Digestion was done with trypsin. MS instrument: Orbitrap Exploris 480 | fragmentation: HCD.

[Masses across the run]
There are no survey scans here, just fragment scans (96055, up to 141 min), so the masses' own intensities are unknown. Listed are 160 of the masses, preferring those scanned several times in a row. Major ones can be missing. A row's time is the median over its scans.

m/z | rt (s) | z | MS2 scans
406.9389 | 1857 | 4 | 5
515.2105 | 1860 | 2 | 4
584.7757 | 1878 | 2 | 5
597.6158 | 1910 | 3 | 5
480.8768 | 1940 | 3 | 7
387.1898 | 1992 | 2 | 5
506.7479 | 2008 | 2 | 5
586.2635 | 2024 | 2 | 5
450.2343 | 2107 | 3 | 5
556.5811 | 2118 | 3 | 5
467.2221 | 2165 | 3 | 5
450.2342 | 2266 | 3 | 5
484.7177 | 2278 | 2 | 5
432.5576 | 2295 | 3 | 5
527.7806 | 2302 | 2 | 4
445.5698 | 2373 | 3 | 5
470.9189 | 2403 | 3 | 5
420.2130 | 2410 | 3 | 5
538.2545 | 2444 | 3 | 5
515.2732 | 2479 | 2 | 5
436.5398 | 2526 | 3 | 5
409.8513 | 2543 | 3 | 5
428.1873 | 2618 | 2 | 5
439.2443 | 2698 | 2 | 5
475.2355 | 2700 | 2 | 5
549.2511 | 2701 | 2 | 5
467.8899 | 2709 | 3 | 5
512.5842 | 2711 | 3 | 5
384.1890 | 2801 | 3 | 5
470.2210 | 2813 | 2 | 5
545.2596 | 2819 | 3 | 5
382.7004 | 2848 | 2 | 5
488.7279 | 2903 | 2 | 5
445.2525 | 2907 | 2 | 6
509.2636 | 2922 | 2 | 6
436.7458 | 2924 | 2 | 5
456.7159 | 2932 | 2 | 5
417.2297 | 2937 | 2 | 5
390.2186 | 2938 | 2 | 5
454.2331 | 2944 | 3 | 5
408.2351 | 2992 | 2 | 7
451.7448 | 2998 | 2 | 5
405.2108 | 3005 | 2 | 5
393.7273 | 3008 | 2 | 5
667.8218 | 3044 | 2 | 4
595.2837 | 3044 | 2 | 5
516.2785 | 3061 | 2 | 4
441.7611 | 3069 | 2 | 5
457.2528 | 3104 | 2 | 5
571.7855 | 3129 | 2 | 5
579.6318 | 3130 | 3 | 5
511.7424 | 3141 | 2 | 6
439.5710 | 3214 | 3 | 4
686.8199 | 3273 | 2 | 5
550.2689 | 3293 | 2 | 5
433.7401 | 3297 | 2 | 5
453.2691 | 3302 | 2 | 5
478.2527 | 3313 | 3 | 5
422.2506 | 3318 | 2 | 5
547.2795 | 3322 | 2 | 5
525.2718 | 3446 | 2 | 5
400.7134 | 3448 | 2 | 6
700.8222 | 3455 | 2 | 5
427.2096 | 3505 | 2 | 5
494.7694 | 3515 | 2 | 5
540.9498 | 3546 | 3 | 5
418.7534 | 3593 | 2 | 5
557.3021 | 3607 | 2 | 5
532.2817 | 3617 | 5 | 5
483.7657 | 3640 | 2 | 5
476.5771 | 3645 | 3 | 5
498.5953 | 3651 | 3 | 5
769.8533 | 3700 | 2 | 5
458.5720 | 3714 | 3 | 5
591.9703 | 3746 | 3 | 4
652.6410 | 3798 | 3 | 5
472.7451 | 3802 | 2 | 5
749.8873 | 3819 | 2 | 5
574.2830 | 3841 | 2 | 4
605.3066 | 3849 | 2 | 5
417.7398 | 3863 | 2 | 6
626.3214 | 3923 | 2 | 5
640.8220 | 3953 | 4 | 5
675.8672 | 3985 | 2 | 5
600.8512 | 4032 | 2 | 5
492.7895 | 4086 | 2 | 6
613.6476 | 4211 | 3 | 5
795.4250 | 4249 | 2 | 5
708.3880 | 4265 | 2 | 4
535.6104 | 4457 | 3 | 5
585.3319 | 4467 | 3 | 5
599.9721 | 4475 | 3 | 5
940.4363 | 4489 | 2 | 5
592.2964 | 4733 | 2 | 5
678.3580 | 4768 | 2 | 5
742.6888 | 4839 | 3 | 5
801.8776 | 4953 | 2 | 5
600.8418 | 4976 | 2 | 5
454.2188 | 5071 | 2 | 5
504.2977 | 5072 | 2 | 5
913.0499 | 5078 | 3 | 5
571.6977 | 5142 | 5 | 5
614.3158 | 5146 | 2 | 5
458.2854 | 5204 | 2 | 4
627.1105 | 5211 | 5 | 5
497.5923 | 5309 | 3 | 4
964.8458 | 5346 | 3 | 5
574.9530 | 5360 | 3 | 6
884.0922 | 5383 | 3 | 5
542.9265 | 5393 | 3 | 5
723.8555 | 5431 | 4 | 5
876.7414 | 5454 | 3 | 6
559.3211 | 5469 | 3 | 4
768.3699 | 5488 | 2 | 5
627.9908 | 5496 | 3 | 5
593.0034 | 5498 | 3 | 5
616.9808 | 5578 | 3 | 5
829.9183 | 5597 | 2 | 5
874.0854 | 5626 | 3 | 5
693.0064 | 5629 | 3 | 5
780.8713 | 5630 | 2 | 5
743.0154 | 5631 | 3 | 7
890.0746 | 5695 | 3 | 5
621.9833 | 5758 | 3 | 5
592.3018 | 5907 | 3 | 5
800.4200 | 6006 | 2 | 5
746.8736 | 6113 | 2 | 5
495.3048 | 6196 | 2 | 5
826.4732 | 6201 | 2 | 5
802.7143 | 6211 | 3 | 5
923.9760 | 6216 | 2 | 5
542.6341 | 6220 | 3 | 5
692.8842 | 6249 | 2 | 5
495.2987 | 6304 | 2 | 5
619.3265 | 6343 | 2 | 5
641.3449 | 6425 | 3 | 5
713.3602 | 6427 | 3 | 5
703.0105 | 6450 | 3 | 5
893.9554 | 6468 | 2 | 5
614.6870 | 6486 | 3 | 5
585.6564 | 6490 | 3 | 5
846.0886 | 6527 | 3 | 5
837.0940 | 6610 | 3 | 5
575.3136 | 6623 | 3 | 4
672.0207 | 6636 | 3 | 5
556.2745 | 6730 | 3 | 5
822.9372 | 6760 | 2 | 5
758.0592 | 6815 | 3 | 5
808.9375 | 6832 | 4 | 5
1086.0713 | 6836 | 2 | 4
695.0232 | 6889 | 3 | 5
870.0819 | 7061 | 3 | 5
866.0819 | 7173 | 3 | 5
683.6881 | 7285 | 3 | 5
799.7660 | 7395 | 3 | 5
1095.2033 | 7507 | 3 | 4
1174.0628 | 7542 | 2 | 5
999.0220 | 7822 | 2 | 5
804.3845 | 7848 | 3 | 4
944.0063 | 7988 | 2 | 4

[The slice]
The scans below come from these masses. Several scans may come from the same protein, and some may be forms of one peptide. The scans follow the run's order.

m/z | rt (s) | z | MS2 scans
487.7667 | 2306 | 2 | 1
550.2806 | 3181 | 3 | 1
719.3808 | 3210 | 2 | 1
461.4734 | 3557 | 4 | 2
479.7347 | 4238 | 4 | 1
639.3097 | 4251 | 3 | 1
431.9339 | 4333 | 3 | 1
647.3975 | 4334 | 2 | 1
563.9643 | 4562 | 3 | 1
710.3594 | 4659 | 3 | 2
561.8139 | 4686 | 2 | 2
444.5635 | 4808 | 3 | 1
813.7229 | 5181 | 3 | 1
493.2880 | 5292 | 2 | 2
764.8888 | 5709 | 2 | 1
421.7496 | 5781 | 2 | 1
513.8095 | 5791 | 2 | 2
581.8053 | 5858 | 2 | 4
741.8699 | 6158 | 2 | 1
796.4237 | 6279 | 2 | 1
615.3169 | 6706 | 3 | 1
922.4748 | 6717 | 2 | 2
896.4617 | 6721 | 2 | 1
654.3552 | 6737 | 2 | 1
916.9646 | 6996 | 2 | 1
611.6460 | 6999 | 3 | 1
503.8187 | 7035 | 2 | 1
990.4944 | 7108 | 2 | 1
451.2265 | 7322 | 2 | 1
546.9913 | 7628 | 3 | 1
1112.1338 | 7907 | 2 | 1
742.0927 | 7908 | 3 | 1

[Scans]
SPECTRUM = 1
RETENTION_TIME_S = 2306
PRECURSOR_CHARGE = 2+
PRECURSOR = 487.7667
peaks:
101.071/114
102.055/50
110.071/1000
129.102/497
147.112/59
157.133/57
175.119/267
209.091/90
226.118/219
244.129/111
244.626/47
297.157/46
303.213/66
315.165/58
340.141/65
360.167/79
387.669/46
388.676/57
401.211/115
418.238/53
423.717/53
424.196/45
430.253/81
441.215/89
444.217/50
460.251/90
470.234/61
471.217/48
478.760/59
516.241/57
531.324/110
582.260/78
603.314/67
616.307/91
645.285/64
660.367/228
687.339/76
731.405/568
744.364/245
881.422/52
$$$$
ID: KEGEDLRK
Certainty: 80%
Other candidates: DKAGLSLDR [15%]
Source protein: 4-alpha-glucanotransferase (STA11, Q9FDV9, Chlamydomonas reinhardtii), if the peptide is right
Ion assignments (best match):
102.055 → Imm-E
129.102 → y1-H2O
147.112 → y1
297.157 → b3-H2O
303.213 → y2
315.165 → b3
423.717 → y7++
478.760 → prec-H2O++
531.324 → y4
660.367 → y5

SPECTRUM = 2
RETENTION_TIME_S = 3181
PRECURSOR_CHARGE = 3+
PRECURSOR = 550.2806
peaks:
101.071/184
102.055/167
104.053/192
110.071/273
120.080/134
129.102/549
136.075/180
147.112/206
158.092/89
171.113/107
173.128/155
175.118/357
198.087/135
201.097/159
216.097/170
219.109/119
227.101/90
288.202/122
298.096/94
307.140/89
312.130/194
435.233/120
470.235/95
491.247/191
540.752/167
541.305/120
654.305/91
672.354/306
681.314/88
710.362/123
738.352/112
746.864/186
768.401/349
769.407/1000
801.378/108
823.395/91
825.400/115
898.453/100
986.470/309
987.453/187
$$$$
ID: RPEGIDRDGMYAIR
Certainty: 90%
Source protein: gamma-glutamyl-gamma-aminobutyrate hydrolase (RL4143, Q1MBQ1, Rhizobium johnstonii)
Ion assignments:
102.055 → Imm-E
104.053 → Imm-M
136.075 → Imm-Y
158.092 → y1-NH3
175.118 → y1
288.202 → y2
470.235 → b8++
491.247 → y8++
681.314 → b12++
710.362 → y6
738.352 → y13-NH3++
746.864 → y13++

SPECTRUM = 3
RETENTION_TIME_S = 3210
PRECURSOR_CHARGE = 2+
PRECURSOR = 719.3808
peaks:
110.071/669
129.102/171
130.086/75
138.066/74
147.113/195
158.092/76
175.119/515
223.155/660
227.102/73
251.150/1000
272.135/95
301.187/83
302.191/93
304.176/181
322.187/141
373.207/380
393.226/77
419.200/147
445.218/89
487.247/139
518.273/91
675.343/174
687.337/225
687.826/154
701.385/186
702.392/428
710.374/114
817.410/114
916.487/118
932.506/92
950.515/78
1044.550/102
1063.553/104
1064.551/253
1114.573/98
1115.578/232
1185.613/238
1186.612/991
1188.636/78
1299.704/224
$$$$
ID: HLAAQVESINPEK via the M+2 peak
Certainty: 99%
Source protein: RepA replication protein (repAp10a, Q1M8C4, Rhizobium johnstonii)
Ion assignments:
110.071 → Imm-H
129.102 → y1-H2O
130.086 → y1-NH3
147.113 → y1
223.155 → a2
227.102 → PE internal
251.150 → b2
304.176 → b3-H2O
322.187 → b3
373.207 → y3
393.226 → b4
487.247 → y4
1063.553 → b10
1064.551 → b10 M+1
1114.573 → y10
1115.578 → y10 M+1
1185.613 → y11
1186.612 → y11 M+1

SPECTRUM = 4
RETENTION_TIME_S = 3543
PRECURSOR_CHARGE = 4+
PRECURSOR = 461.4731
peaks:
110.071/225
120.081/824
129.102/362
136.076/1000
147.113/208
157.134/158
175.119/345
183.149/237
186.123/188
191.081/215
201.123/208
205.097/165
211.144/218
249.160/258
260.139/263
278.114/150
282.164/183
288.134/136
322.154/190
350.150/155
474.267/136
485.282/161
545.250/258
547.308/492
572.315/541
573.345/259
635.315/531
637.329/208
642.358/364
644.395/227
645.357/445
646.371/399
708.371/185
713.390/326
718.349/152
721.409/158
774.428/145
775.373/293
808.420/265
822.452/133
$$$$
ID: unidentified

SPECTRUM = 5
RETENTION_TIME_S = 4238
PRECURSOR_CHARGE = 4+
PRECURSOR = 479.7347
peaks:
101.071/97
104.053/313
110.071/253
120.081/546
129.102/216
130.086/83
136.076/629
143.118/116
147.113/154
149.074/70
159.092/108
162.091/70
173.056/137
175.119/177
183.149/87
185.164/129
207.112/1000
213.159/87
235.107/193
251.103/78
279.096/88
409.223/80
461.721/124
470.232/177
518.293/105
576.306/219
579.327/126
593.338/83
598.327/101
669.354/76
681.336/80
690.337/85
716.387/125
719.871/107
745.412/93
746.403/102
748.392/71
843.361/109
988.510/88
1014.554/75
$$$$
ID: SFDGATWHAVQHQYLR
Certainty: 99%
Source protein: gamma-glutamyl-gamma-aminobutyrate hydrolase (RL4143, Q1MBQ1, Rhizobium johnstonii)
Ion assignments:
101.071 → Imm-Q
110.071 → Imm-H
120.081 → Imm-F
136.076 → Imm-Y
159.092 → Imm-W
173.056 → DG internal
175.119 → y1
207.112 → a2
235.107 → b2
576.306 → y9++
579.327 → y4
669.354 → y10++
716.387 → y5
719.871 → y11++
1014.554 → y8

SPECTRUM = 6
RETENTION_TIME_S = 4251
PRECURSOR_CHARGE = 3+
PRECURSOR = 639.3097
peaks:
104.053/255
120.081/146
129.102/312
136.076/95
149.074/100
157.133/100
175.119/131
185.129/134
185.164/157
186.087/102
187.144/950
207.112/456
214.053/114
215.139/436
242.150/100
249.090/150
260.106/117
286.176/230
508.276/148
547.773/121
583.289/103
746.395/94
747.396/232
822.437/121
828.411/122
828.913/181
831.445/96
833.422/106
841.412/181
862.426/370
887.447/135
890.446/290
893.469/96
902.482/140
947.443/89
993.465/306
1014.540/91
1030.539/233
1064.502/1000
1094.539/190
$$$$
ID: SFDGATWHAVQHQYLR
Certainty: 60%
Other candidates: none of these [40%]
Source protein: gamma-glutamyl-gamma-aminobutyrate hydrolase (RL4143, Q1MBQ1, Rhizobium johnstonii), if the peptide is right
Ion assignments:
120.081 → Imm-F
136.076 → Imm-Y
175.119 → y1
207.112 → a2
746.395 → y12-H2O++
841.412 → y14++
1014.540 → y8

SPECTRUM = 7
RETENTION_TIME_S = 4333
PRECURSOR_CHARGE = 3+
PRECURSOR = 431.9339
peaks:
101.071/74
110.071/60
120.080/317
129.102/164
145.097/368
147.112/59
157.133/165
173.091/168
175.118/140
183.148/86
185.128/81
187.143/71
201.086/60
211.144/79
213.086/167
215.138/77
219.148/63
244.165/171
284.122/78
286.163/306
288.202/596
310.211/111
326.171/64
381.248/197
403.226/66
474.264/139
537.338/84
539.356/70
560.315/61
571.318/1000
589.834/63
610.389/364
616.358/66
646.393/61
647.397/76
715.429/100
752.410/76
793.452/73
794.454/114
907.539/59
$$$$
ID: TKPIVAIPADIR
Certainty: 99%
Source protein: gamma-glutamyl-gamma-aminobutyrate hydrolase (RL4143, Q1MBQ1, Rhizobium johnstonii)
Ion assignments:
157.133 → AI-CO internal
175.118 → y1
183.148 → PI-CO internal
185.128 → AI internal
211.144 → PI internal
284.122 → PAD internal
286.163 → y5++
288.202 → y2
310.211 → PIV internal
381.248 → PIVA internal
403.226 → y3
474.264 → y4
539.356 → b5
571.318 → y5
610.389 → b6
647.397 → prec++

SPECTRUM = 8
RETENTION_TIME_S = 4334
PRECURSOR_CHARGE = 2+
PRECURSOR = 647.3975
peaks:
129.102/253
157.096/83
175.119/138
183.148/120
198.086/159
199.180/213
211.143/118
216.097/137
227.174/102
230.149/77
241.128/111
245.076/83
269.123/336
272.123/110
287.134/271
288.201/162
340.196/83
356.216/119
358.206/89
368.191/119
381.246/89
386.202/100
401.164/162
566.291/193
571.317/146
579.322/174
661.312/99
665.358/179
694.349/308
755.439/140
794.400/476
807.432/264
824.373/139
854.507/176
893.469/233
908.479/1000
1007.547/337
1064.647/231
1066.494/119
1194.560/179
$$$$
Same neutral mass as scan 7, in a different charge state and at about the same time. The peaks in common include that scan's y1, y2 and y5.
ID: TKPIVAIPADIR
Certainty: 99%
Source protein: gamma-glutamyl-gamma-aminobutyrate hydrolase (RL4143, Q1MBQ1, Rhizobium johnstonii)
Ion assignments:
175.119 → y1
230.149 → b2
288.201 → y2
386.202 → y3-NH3
571.317 → y5
755.439 → y7
854.507 → y8
1064.647 → y10
Likely also present: VGDEVEVYVER/2 at m/z 647.32, with b2 157.096, b3 272.123, b4 401.164, y4 566.291, y5 665.358, y6 794.400, y7 893.469, y10 1194.560

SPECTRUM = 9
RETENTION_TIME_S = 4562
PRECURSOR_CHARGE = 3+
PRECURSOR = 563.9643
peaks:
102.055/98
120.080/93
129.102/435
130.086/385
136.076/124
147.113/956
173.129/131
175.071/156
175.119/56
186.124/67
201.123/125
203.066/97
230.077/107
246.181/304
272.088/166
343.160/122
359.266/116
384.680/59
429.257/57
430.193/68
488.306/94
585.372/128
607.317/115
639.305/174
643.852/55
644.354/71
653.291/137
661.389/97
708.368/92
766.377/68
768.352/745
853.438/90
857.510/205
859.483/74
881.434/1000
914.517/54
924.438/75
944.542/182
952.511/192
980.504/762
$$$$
ID: DSSINDISPVALSDKK via the M+1 peak
Certainty: 90%
Source protein: Substrate-binding component of ABC transporter (pRL100369, Q1M7D7, Rhizobium johnstonii)
Ion assignments:
129.102 → y1-H2O
130.086 → y1-NH3
147.113 → y1
175.071 → a2
203.066 → b2
272.088 → b3-H2O
343.160 → IND internal
429.257 → y8++
430.193 → SIND internal
643.852 → y12++
644.354 → y12++ M+1
661.389 → y6
857.510 → y8
944.542 → y9

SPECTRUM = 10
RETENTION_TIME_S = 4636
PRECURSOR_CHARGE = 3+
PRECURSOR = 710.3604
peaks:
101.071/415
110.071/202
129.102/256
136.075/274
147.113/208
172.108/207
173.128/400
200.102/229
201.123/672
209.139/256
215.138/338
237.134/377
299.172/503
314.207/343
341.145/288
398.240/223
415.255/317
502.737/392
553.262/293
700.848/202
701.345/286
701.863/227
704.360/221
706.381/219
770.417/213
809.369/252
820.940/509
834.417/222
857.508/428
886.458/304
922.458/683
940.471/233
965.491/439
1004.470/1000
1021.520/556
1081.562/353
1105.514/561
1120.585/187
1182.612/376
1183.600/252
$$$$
ID: QASAMTQEQVADLAGISRPR
Certainty: 90%
Source protein: HTH-type transcriptional regulator (pRL110272, Q1M6B5, Rhizobium johnstonii)
Ion assignments:
101.071 → a1
172.108 → a2
200.102 → b2
299.172 → QVA internal
341.145 → b4-NH3
704.360 → prec-H2O+++
706.381 → y13++
770.417 → y14++
820.940 → y15++
886.458 → y16++
965.491 → y18++

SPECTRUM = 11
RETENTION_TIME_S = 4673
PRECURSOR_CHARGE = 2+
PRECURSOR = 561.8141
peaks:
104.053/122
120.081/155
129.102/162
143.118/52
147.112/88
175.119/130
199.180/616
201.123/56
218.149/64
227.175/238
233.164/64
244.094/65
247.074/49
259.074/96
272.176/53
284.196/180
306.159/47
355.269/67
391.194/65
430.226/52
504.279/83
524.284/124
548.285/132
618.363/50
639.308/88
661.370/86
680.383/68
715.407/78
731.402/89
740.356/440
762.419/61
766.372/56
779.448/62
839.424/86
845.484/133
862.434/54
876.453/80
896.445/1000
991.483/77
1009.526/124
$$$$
ID: LLGVTDSYVR
Certainty: 99%
Source protein: RepA replication protein (repAp10a, Q1M8C4, Rhizobium johnstonii)
Ion assignments:
175.119 → y1
199.180 → a2
201.123 → VT internal
227.175 → b2
284.196 → b3
524.284 → y4
639.308 → y5
740.356 → y6
839.424 → y7
896.445 → y8
1009.526 → y9

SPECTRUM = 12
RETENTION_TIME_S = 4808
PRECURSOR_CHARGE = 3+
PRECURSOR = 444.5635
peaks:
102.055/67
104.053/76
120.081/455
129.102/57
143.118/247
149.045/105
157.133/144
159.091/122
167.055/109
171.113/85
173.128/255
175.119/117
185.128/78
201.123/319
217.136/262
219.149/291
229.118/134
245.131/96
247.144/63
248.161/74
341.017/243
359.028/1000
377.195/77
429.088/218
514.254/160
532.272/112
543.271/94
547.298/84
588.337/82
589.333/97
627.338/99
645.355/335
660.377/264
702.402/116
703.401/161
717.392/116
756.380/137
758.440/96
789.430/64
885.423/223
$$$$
ID: VFSLEEIHAMR
Certainty: 99%
Source protein: RepA replication protein (repAp10a, Q1M8C4, Rhizobium johnstonii)
Ion assignments:
102.055 → Imm-E
104.053 → Imm-M
120.081 → Imm-F
175.119 → y1
219.149 → a2
247.144 → b2
377.195 → y3
514.254 → y4
543.271 → y9++
627.338 → y5
756.380 → y6
885.423 → y7

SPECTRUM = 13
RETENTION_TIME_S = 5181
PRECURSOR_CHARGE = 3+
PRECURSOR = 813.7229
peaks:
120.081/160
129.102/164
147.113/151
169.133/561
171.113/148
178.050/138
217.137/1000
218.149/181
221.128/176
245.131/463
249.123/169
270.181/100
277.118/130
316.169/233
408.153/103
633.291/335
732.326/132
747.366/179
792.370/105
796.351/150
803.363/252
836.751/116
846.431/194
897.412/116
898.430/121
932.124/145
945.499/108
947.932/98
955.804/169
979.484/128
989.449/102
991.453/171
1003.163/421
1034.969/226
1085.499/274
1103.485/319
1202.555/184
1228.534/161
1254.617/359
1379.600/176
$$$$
ID: LGVTSSTAQESFANHLYPEMEK
Certainty: 90%
Source protein: Substrate-binding component of ABC transporter (pRL100369, Q1M7D7, Rhizobium johnstonii)
Ion assignments:
120.081 → Imm-F
129.102 → y1-H2O
147.113 → y1
171.113 → b2
270.181 → b3
633.291 → y5
796.351 → y6
897.412 → y15++
947.932 → y16++
991.453 → y17++
1034.969 → y18++
1085.499 → y19++

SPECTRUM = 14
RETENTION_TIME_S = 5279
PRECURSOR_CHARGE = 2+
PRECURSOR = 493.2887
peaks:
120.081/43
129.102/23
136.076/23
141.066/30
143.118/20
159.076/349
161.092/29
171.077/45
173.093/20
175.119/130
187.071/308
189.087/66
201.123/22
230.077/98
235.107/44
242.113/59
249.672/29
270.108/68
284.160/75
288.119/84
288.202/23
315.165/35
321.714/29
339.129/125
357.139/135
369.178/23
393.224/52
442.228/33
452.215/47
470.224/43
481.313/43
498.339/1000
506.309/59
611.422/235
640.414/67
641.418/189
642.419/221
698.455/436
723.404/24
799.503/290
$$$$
ID: DATSLPLIR
Certainty: 99%
Source protein: gamma-glutamyl-gamma-aminobutyrate hydrolase (RL4143, Q1MBQ1, Rhizobium johnstonii)
Ion assignments:
159.076 → a2
161.092 → TS-CO internal
171.077 → TS-H2O internal
173.093 → AT internal
175.119 → y1
187.071 → b2
189.087 → TS internal
201.123 → SL internal
249.672 → y4++
270.108 → b3-H2O
288.119 → b3
288.202 → y2
357.139 → b4-H2O
470.224 → b5-H2O
481.313 → y4-NH3
498.339 → y4
611.422 → y5
698.455 → y6
799.503 → y7

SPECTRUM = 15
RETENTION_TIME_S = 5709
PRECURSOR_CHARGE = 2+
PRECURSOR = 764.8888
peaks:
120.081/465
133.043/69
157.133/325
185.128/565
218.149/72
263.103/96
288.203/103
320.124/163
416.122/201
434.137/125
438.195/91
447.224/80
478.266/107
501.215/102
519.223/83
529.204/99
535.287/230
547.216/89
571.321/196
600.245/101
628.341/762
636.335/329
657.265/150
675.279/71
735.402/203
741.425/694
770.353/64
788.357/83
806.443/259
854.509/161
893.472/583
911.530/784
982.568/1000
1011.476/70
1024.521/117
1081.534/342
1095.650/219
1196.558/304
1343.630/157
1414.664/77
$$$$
ID: EGSC[+57.0215]IAGILGPGEIR
Certainty: 99%
Source protein: gamma-glutamyl-gamma-aminobutyrate hydrolase (RL4143, Q1MBQ1, Rhizobium johnstonii)
Ion assignments:
133.043 → Imm-C(cam)
288.203 → y2
416.122 → b4-H2O
434.137 → b4
519.223 → a5
529.204 → b5-H2O
547.216 → b5
571.321 → y5
600.245 → b6-H2O
628.341 → y6
657.265 → b7-H2O
675.279 → b7
741.425 → y7
770.353 → b8-H2O
788.357 → b8
854.509 → y8
911.530 → y9
982.568 → y10
1095.650 → y11
Likely also present: IAFDGMSAVTGPYAK/2 at m/z 764.38, with b2 185.128, y2 218.149, b4 447.224, y4 478.266, y5 535.287, y6 636.335, y7 735.402, y8 806.443, y9 893.472, y11 1081.534, y12 1196.558, y13 1343.630, y14 1414.664

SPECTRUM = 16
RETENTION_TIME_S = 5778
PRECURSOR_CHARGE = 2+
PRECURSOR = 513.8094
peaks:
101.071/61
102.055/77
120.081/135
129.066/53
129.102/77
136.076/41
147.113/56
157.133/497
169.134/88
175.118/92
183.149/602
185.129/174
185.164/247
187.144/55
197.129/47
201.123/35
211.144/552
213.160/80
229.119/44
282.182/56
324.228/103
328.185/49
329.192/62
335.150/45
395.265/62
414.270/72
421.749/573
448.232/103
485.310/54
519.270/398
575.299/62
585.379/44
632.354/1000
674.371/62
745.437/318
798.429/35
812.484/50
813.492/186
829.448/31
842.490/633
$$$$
ID: AIPLLAIC[+57.0215]R
Certainty: 99%
Source protein: gamma-glutamyl-gamma-aminobutyrate hydrolase (RL4143, Q1MBQ1, Rhizobium johnstonii)
Ion assignments:
157.133 → a2
175.118 → y1
183.149 → IP-CO internal
185.129 → b2
211.144 → IP internal
282.182 → b3
324.228 → IPL internal
335.150 → y2
395.265 → b4
421.749 → y7++
448.232 → y3
519.270 → y4
632.354 → y5
745.437 → y6
842.490 → y7
Likely also present: VIDLVAPLGK/2 at m/z 512.82, with y1 147.113, b2 213.160, b3 328.185, y4 414.270, y5 485.310, y8 812.484

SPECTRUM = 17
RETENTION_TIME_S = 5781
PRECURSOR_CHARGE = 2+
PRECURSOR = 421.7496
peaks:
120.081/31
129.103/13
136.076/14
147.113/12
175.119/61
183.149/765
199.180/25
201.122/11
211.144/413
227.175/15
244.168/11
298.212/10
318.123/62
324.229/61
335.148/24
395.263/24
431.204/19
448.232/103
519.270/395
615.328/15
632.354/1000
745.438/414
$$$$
ID: PLLAIC[+57.0215]R
Certainty: 50%
Other candidates: PILAIC[+57.0215]R [50%]
Source protein: gamma-glutamyl-gamma-aminobutyrate hydrolase (RL4143, Q1MBQ1, Rhizobium johnstonii)
Ion assignments (best match):
175.119 → y1
183.149 → a2
199.180 → LL-CO internal
211.144 → b2
227.175 → LL internal
298.212 → LLA internal
318.123 → y2-NH3
324.229 → b3
335.148 → y2
395.263 → b4
431.204 → y3-NH3
448.232 → y3
519.270 → y4
615.328 → y5-NH3
632.354 → y5
745.438 → y6

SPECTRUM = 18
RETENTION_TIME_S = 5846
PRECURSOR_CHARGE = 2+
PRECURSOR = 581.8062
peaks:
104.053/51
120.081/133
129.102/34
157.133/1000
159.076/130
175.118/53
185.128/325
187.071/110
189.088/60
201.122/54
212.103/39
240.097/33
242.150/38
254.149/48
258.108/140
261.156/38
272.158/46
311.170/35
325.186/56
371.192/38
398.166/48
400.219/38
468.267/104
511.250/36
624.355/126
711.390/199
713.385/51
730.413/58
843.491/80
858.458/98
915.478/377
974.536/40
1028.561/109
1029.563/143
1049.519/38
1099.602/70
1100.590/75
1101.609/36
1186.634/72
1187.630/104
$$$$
ID: TSMLQDLIGGK
Certainty: 90%
Source protein: 2-dehydropantoate 2-reductase (RL1813, Q1MIA2, Rhizobium johnstonii)
Ion assignments:
104.053 → Imm-M
129.102 → y1-H2O
189.088 → b2
261.156 → y3
713.385 → y7-NH3
730.413 → y7
843.491 → y8
974.536 → y9
Likely also present: AIEGALSALGFSGVGHVR/3 at m/z 580.98, with y1 175.118, b2 185.128, b4 371.192, y4 468.267, y6 624.355, y7 711.390, y8 858.458, y9 915.478, y10 1028.561, y11 1099.602, y12 1186.634

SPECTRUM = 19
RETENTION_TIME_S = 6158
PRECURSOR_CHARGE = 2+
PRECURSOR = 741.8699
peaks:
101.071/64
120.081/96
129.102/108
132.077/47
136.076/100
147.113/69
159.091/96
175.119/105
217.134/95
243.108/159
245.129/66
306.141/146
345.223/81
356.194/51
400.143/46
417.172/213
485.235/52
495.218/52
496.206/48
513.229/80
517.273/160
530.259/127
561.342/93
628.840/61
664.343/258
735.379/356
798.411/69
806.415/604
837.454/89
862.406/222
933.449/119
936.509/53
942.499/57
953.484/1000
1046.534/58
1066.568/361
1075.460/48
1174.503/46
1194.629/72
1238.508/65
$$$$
ID: SSNQLFAAFGDAVR
Certainty: 99%
Source protein: gamma-glutamyl-gamma-aminobutyrate hydrolase (RL4143, Q1MBQ1, Rhizobium johnstonii)
Ion assignments:
101.071 → Imm-Q
120.081 → Imm-F
175.119 → y1
243.108 → NQ internal
345.223 → y3
356.194 → NQL internal
400.143 → b4-NH3
417.172 → b4
513.229 → b5-NH3
517.273 → y5
530.259 → b5
664.343 → y6
735.379 → y7
806.415 → y8
953.484 → y9
1066.568 → y10
1194.629 → y11

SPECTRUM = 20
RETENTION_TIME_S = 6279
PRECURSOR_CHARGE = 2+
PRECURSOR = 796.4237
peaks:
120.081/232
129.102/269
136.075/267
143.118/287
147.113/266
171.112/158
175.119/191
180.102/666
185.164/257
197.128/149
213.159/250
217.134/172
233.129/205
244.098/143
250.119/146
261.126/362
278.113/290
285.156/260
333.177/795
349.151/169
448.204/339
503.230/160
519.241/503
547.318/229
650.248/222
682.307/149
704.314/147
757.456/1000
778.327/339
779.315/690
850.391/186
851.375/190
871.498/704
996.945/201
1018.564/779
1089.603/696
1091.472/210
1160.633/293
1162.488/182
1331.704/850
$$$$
ID: LM[+15.9949]GNAAFNPISALTR
Certainty: 90%
Source protein: 2-dehydropantoate 2-reductase (RL1813, Q1MIA2, Rhizobium johnstonii)
Ion assignments:
120.081 → Imm-F
175.119 → y1
197.128 → b2-CH4SO
233.129 → a2
261.126 → b2
503.230 → b5
547.318 → y5
757.456 → y7
871.498 → y8
1018.564 → y9
1089.603 → y10
1160.633 → y11
1331.704 → y13

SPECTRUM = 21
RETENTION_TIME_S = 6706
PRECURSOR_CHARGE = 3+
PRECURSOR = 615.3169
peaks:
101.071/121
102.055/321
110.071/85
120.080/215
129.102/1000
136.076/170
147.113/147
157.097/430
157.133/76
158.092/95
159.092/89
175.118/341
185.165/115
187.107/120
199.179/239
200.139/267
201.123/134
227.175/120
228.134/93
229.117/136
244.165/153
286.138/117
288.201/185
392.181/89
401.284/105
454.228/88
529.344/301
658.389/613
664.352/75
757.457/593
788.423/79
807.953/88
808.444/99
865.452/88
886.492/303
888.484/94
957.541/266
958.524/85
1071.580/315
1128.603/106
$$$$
ID: GVESVDSVNAEVEQLIR
Certainty: 99%
Source protein: RepA replication protein (repAp10a, Q1M8C4, Rhizobium johnstonii)
Ion assignments:
101.071 → Imm-Q
102.055 → Imm-E
129.102 → a2
157.097 → b2
158.092 → y1-NH3
175.118 → y1
187.107 → SV internal
199.179 → LI-CO internal
201.123 → VE-CO internal
227.175 → LI internal
229.117 → VE internal
286.138 → b3
288.201 → y2
401.284 → y3
454.228 → b5-H2O
529.344 → y4
658.389 → y5
757.457 → y6
886.492 → y7
957.541 → y8
1071.580 → y9

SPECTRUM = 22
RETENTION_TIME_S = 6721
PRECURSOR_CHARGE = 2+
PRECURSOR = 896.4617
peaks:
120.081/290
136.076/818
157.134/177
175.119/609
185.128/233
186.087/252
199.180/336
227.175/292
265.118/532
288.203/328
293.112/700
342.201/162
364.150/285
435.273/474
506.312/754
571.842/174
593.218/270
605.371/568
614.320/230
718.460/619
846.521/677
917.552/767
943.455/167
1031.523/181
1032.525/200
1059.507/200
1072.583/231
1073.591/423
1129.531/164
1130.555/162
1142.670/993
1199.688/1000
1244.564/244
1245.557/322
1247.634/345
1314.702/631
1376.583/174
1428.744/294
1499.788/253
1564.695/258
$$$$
ID: YEANDGPQAQIVAFLR
Certainty: 90%
Source protein: RepA replication protein (repAp10a, Q1M8C4, Rhizobium johnstonii)
Ion assignments:
120.081 → Imm-F
136.076 → Imm-Y
175.119 → y1
186.087 → AN internal
265.118 → a2
288.203 → y2
293.112 → b2
364.150 → b3
435.273 → y3
506.312 → y4
571.842 → y10++
593.218 → b5
605.371 → y5
718.460 → y6
846.521 → y7
917.552 → y8
1142.670 → y10
1199.688 → y11
1314.702 → y12
1428.744 → y13
1499.788 → y14

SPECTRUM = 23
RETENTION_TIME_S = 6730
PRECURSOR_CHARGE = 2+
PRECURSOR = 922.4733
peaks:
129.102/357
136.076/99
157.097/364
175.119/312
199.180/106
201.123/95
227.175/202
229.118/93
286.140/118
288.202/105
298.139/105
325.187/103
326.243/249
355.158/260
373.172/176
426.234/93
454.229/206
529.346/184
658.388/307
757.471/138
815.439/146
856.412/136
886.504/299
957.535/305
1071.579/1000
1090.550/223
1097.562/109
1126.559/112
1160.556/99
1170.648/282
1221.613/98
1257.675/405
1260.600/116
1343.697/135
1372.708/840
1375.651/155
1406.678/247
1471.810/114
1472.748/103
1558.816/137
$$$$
The same neutral mass as scan 21, at another charge and at about the same time. Shared peaks include scan 21's b3, y1, y2, y4, y5, y7, y8 and y9.
ID: GVESVDSVNAEVEQLIR
Certainty: 99%
Source protein: RepA replication protein (repAp10a, Q1M8C4, Rhizobium johnstonii)
Ion assignments:
129.102 → a2
157.097 → b2
175.119 → y1
199.180 → LI-CO internal
201.123 → VE-CO internal
227.175 → LI internal
229.118 → VE internal
286.140 → b3
288.202 → y2
355.158 → b4-H2O
373.172 → b4
454.229 → b5-H2O
529.346 → y4
658.388 → y5
886.504 → y7
957.535 → y8
1071.579 → y9
1170.648 → y10
1257.675 → y11
1372.708 → y12
1558.816 → y14

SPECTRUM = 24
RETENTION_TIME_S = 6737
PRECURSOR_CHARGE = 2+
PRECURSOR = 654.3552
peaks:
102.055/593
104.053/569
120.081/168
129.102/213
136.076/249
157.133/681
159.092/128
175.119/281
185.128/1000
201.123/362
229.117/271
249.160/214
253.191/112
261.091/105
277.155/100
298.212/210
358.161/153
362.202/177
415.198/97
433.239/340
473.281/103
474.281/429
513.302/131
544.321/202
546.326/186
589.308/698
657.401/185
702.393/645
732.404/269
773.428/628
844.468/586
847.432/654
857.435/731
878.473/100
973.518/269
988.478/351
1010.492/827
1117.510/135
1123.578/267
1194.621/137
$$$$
ID: LAIYDWIANTK
Certainty: 99%
Source protein: Substrate-binding component of ABC transporter (pRL100369, Q1M7D7, Rhizobium johnstonii)
Ion assignments:
129.102 → y1-H2O
136.076 → Imm-Y
157.133 → a2
159.092 → Imm-W
185.128 → b2
249.160 → IY-CO internal
277.155 → IY internal
298.212 → b3
362.202 → y3
415.198 → DWI internal
433.239 → y4
546.326 → y5
732.404 → y6
847.432 → y7
1010.492 → y8
1123.578 → y9
1194.621 → y10
Likely also present: KALAETAGDMEAAIDWLR/3 at m/z 654.33, with y1 175.119, y3 474.281, b5 513.302, y4 589.308, y5 702.393, y6 773.428, y7 844.468, b9 857.435, b10 988.478

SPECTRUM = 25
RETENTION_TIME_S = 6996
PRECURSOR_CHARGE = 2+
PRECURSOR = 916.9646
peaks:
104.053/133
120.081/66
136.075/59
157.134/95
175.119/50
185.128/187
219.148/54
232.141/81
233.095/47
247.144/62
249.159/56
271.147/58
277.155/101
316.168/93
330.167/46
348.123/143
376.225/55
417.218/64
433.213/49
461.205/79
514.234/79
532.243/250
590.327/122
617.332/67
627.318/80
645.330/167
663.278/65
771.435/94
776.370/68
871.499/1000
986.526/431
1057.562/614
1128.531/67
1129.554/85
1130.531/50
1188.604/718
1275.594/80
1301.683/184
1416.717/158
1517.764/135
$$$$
ID: ALMTDIMADPALSATVGR
Certainty: 99%
Source protein: 2-dehydropantoate 2-reductase (RL1813, Q1MIA2, Rhizobium johnstonii)
Ion assignments:
104.053 → Imm-M
157.134 → a2
175.119 → y1
185.128 → b2
232.141 → y2
233.095 → MT internal
316.168 → b3
330.167 → TDI internal
348.123 → MTD internal
417.218 → b4
461.205 → LMTD internal
514.234 → b5-H2O
532.243 → b5
590.327 → y6
617.332 → a6
627.318 → b6-H2O
645.330 → b6
776.370 → b7
871.499 → y9
986.526 → y10
1057.562 → y11
1130.531 → b11
1188.604 → y12
1301.683 → y13
1416.717 → y14
1517.764 → y15

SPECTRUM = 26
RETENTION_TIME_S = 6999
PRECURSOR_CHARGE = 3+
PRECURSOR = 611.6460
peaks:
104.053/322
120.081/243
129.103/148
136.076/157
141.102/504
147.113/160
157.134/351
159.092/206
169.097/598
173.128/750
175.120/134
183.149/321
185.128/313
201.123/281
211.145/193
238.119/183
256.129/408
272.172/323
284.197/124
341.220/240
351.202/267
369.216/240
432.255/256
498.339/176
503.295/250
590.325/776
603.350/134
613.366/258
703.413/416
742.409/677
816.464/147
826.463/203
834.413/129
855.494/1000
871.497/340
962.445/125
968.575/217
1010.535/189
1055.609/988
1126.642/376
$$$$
Same neutral mass as scan 25, at another charge and at about the same time. The peaks in common include scan 25's b2, y1, y6 and y9.
ID: ALMTDIMADPALSATVGR
Certainty: 90%
Source protein: 2-dehydropantoate 2-reductase (RL1813, Q1MIA2, Rhizobium johnstonii)
Ion assignments:
104.053 → Imm-M
157.134 → a2
175.120 → y1
185.128 → b2
369.216 → PALS internal
432.255 → y4
503.295 → y5
590.325 → y6
703.413 → y7
871.497 → y9
962.445 → b9

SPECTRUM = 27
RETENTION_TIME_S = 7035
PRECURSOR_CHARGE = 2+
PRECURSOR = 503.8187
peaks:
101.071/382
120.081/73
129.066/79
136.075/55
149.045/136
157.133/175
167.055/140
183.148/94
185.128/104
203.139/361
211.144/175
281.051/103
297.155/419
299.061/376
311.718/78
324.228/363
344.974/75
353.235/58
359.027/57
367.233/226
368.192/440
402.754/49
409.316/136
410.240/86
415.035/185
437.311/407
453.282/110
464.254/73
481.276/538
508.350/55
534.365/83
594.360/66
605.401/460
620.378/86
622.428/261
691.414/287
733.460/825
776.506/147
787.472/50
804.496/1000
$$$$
ID: LPIIPAQAIA
Certainty: 95%
Source protein: gamma-glutamyl-gamma-aminobutyrate hydrolase (RL4143, Q1MBQ1, Rhizobium johnstonii)
Ion assignments:
101.071 → Imm-Q
183.148 → a2
185.128 → y2-H2O
203.139 → y2
211.144 → b2
297.155 → PAQ internal
324.228 → b3
368.192 → PAQA internal
409.316 → a4
410.240 → IPAQ internal
437.311 → b4
481.276 → PAQAI internal
534.365 → b5
605.401 → b6
620.378 → PIIPAQ internal
733.460 → b7
776.506 → a8
787.472 → b8-NH3
804.496 → b8

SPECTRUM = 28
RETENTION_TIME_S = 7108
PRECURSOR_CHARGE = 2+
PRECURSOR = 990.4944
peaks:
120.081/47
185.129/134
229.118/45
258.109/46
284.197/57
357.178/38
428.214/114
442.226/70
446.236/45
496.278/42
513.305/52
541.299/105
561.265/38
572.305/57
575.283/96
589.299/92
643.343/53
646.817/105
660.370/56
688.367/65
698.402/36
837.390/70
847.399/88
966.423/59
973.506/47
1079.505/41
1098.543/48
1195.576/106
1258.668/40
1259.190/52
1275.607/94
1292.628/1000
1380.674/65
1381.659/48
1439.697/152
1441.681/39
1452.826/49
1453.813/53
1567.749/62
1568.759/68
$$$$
ID: IAVEGAFPPFNYLDANNK
Certainty: 99%
Source protein: Substrate-binding component of ABC transporter (pRL100369, Q1M7D7, Rhizobium johnstonii)
Ion assignments:
120.081 → Imm-F
185.129 → b2
229.118 → VE internal
258.109 → EGA internal
284.197 → b3
357.178 → AVEG internal
446.236 → y4
513.305 → a6
541.299 → b6
561.265 → y5
646.817 → y11++
660.370 → a7
688.367 → b7
1195.576 → y10
1275.607 → y11-NH3
1292.628 → y11
1439.697 → y12
1567.749 → y14
1568.759 → y14 M+1

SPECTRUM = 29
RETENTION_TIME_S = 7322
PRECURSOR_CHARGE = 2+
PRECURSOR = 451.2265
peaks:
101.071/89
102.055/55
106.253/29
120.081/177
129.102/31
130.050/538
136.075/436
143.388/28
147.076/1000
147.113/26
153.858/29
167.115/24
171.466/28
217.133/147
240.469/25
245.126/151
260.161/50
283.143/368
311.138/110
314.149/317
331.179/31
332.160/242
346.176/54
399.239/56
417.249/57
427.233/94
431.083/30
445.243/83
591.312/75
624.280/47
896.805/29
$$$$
ID: unidentified

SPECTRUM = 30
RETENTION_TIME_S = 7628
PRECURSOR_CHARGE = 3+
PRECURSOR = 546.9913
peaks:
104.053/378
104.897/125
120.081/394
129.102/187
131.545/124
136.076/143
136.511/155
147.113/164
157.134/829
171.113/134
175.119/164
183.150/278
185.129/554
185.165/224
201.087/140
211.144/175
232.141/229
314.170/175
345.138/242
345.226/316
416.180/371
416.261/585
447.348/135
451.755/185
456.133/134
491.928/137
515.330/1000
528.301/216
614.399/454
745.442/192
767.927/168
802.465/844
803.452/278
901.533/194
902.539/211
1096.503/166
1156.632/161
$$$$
ID: ALEITPLVGMVVALGR
Certainty: 99%
Source protein: 2-dehydropantoate 2-reductase (RL1813, Q1MIA2, Rhizobium johnstonii)
Ion assignments:
104.053 → Imm-M
157.134 → a2
171.113 → VA internal
175.119 → y1
183.150 → PL-CO internal
185.129 → b2
211.144 → PL internal
232.141 → y2
314.170 → b3
345.226 → y3
416.261 → y4
515.330 → y5
528.301 → b5
614.399 → y6
745.442 → y7
802.465 → y8
901.533 → y9
902.539 → y9 M+1

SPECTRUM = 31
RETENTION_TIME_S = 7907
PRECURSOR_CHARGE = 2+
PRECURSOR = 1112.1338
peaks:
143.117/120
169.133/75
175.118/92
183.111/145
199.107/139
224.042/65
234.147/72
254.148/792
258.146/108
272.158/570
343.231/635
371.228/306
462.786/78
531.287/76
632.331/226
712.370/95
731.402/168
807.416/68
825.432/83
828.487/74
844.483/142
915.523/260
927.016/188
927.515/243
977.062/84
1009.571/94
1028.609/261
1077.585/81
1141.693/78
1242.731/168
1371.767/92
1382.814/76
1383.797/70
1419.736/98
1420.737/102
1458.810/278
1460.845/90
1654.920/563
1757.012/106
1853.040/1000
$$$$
ID: LSAVPTPVSETILALVTQLDR
Certainty: 99%
Source protein: 2-dehydropantoate 2-reductase (RL1813, Q1MIA2, Rhizobium johnstonii)
Ion assignments:
175.118 → y1
183.111 → b2-H2O
199.107 → PT internal
254.148 → b3-H2O
258.146 → SAV internal
272.158 → b3
343.231 → a4
371.228 → b4
531.287 → y4
632.331 → y5
731.402 → y6
844.483 → y7
915.523 → y8
927.016 → y17++
927.515 → y17++ M+1
1028.609 → y9
1141.693 → y10
1242.731 → y11
1371.767 → y12
1458.810 → y13
1654.920 → y15
1853.040 → y17

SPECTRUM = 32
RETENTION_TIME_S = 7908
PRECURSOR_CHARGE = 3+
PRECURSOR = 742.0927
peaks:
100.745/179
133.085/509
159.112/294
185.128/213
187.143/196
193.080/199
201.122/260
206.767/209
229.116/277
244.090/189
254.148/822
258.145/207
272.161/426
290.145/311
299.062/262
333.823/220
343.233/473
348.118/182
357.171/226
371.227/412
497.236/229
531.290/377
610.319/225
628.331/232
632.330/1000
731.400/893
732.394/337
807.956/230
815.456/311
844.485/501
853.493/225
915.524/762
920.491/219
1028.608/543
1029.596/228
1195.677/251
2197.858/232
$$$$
ID: LSAVPTPVSETILALVTQLDR via the M+1 peak
Certainty: 99%
Source protein: 2-dehydropantoate 2-reductase (RL1813, Q1MIA2, Rhizobium johnstonii)
Ion assignments:
185.128 → LA internal
201.122 → b2
229.116 → LD internal
254.148 → b3-H2O
258.145 → SAV internal
272.161 → b3
290.145 → y2
343.233 → a4
371.227 → b4
531.290 → y4
632.330 → y5
731.400 → y6
844.485 → y7
915.524 → y8
1028.608 → y9
1195.677 → b12

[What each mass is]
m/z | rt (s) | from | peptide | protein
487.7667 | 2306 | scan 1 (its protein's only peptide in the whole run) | KEGEDLRK (uncertain) | STA11, if the peptide is right (rests on one peptide)
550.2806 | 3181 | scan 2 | RPEGIDRDGMYAIR | gamma-glutamyl-gamma-aminobutyrate hydrolase (Q1MBQ1)
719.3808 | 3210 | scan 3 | HLAAQVESINPEK via the M+2 peak | repAp10a
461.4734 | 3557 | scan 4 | unknown | -
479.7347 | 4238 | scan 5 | SFDGATWHAVQHQYLR | gamma-glutamyl-gamma-aminobutyrate hydrolase (Q1MBQ1)
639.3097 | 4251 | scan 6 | SFDGATWHAVQHQYLR (uncertain) | gamma-glutamyl-gamma-aminobutyrate hydrolase (Q1MBQ1), if the peptide is right
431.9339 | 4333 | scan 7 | TKPIVAIPADIR | gamma-glutamyl-gamma-aminobutyrate hydrolase (Q1MBQ1)
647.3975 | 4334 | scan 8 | TKPIVAIPADIR | gamma-glutamyl-gamma-aminobutyrate hydrolase (Q1MBQ1)
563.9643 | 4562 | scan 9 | DSSINDISPVALSDKK via the M+1 peak | Substrate-binding component of ABC transporter (Q1M7D7)
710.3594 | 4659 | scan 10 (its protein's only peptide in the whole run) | QASAMTQEQVADLAGISRPR | HTH-type transcriptional regulator (Q1M6B5) (rests on one peptide)
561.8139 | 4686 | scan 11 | LLGVTDSYVR | repAp10a
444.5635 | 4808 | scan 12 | VFSLEEIHAMR | repAp10a
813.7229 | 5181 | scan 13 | LGVTSSTAQESFANHLYPEMEK | Substrate-binding component of ABC transporter (Q1M7D7)
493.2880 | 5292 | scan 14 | DATSLPLIR | gamma-glutamyl-gamma-aminobutyrate hydrolase (Q1MBQ1)
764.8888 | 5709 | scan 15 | EGSC[+57.0215]IAGILGPGEIR | gamma-glutamyl-gamma-aminobutyrate hydrolase (Q1MBQ1)
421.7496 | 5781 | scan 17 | PLLAIC[+57.0215]R (I or L uncertain) | gamma-glutamyl-gamma-aminobutyrate hydrolase (Q1MBQ1)
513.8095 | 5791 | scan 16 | AIPLLAIC[+57.0215]R | gamma-glutamyl-gamma-aminobutyrate hydrolase (Q1MBQ1)
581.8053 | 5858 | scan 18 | TSMLQDLIGGK | 2-dehydropantoate 2-reductase (Q1MIA2)
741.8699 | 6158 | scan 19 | SSNQLFAAFGDAVR | gamma-glutamyl-gamma-aminobutyrate hydrolase (Q1MBQ1)
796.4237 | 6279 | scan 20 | LM[+15.9949]GNAAFNPISALTR | 2-dehydropantoate 2-reductase (Q1MIA2)
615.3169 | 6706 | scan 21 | GVESVDSVNAEVEQLIR | repAp10a
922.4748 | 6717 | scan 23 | GVESVDSVNAEVEQLIR | repAp10a
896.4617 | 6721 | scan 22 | YEANDGPQAQIVAFLR | repAp10a
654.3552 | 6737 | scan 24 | LAIYDWIANTK | Substrate-binding component of ABC transporter (Q1M7D7)
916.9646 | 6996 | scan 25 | ALMTDIMADPALSATVGR | 2-dehydropantoate 2-reductase (Q1MIA2)
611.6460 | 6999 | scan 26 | ALMTDIMADPALSATVGR | 2-dehydropantoate 2-reductase (Q1MIA2)
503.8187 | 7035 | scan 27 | LPIIPAQAIA | gamma-glutamyl-gamma-aminobutyrate hydrolase (Q1MBQ1)
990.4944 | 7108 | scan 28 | IAVEGAFPPFNYLDANNK | Substrate-binding component of ABC transporter (Q1M7D7)
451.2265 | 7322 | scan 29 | unknown | -
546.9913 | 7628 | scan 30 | ALEITPLVGMVVALGR | 2-dehydropantoate 2-reductase (Q1MIA2)
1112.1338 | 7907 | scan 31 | LSAVPTPVSETILALVTQLDR | 2-dehydropantoate 2-reductase (Q1MIA2)
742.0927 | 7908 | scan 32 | LSAVPTPVSETILALVTQLDR via the M+1 peak | 2-dehydropantoate 2-reductase (Q1MIA2)

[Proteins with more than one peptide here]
- Scans 2, 5, 7, 8, 14, 15, 16, 17, 19 and 27: 9 peptides of gamma-glutamyl-gamma-aminobutyrate hydrolase (RL4143, Q1MBQ1, Rhizobium johnstonii). These scans cover residues 2-29, 91-99, 105-113, 141-154, 161-175, 230-243 and 250-259 of its 259 residues. Scan 6 may belong here too.
- Scans 3, 11, 12, 21, 22 and 23: 5 peptides of RepA replication protein (repAp10a, Q1M8C4, Rhizobium johnstonii). These scans cover residues 61-83, 90-100, 324-339 and 383-399 of its 405 residues.
- Scans 9, 13, 24 and 28: 4 peptides of Substrate-binding component of ABC transporter (pRL100369, Q1M7D7, Rhizobium johnstonii). These scans cover residues 40-57, 131-168 and 194-204 of its 267 residues.
- Scans 18, 20, 25, 26, 30, 31 and 32: 5 peptides of 2-dehydropantoate 2-reductase (RL1813, Q1MIA2, Rhizobium johnstonii). These scans cover residues 214-246 and 281-328 of its 333 residues.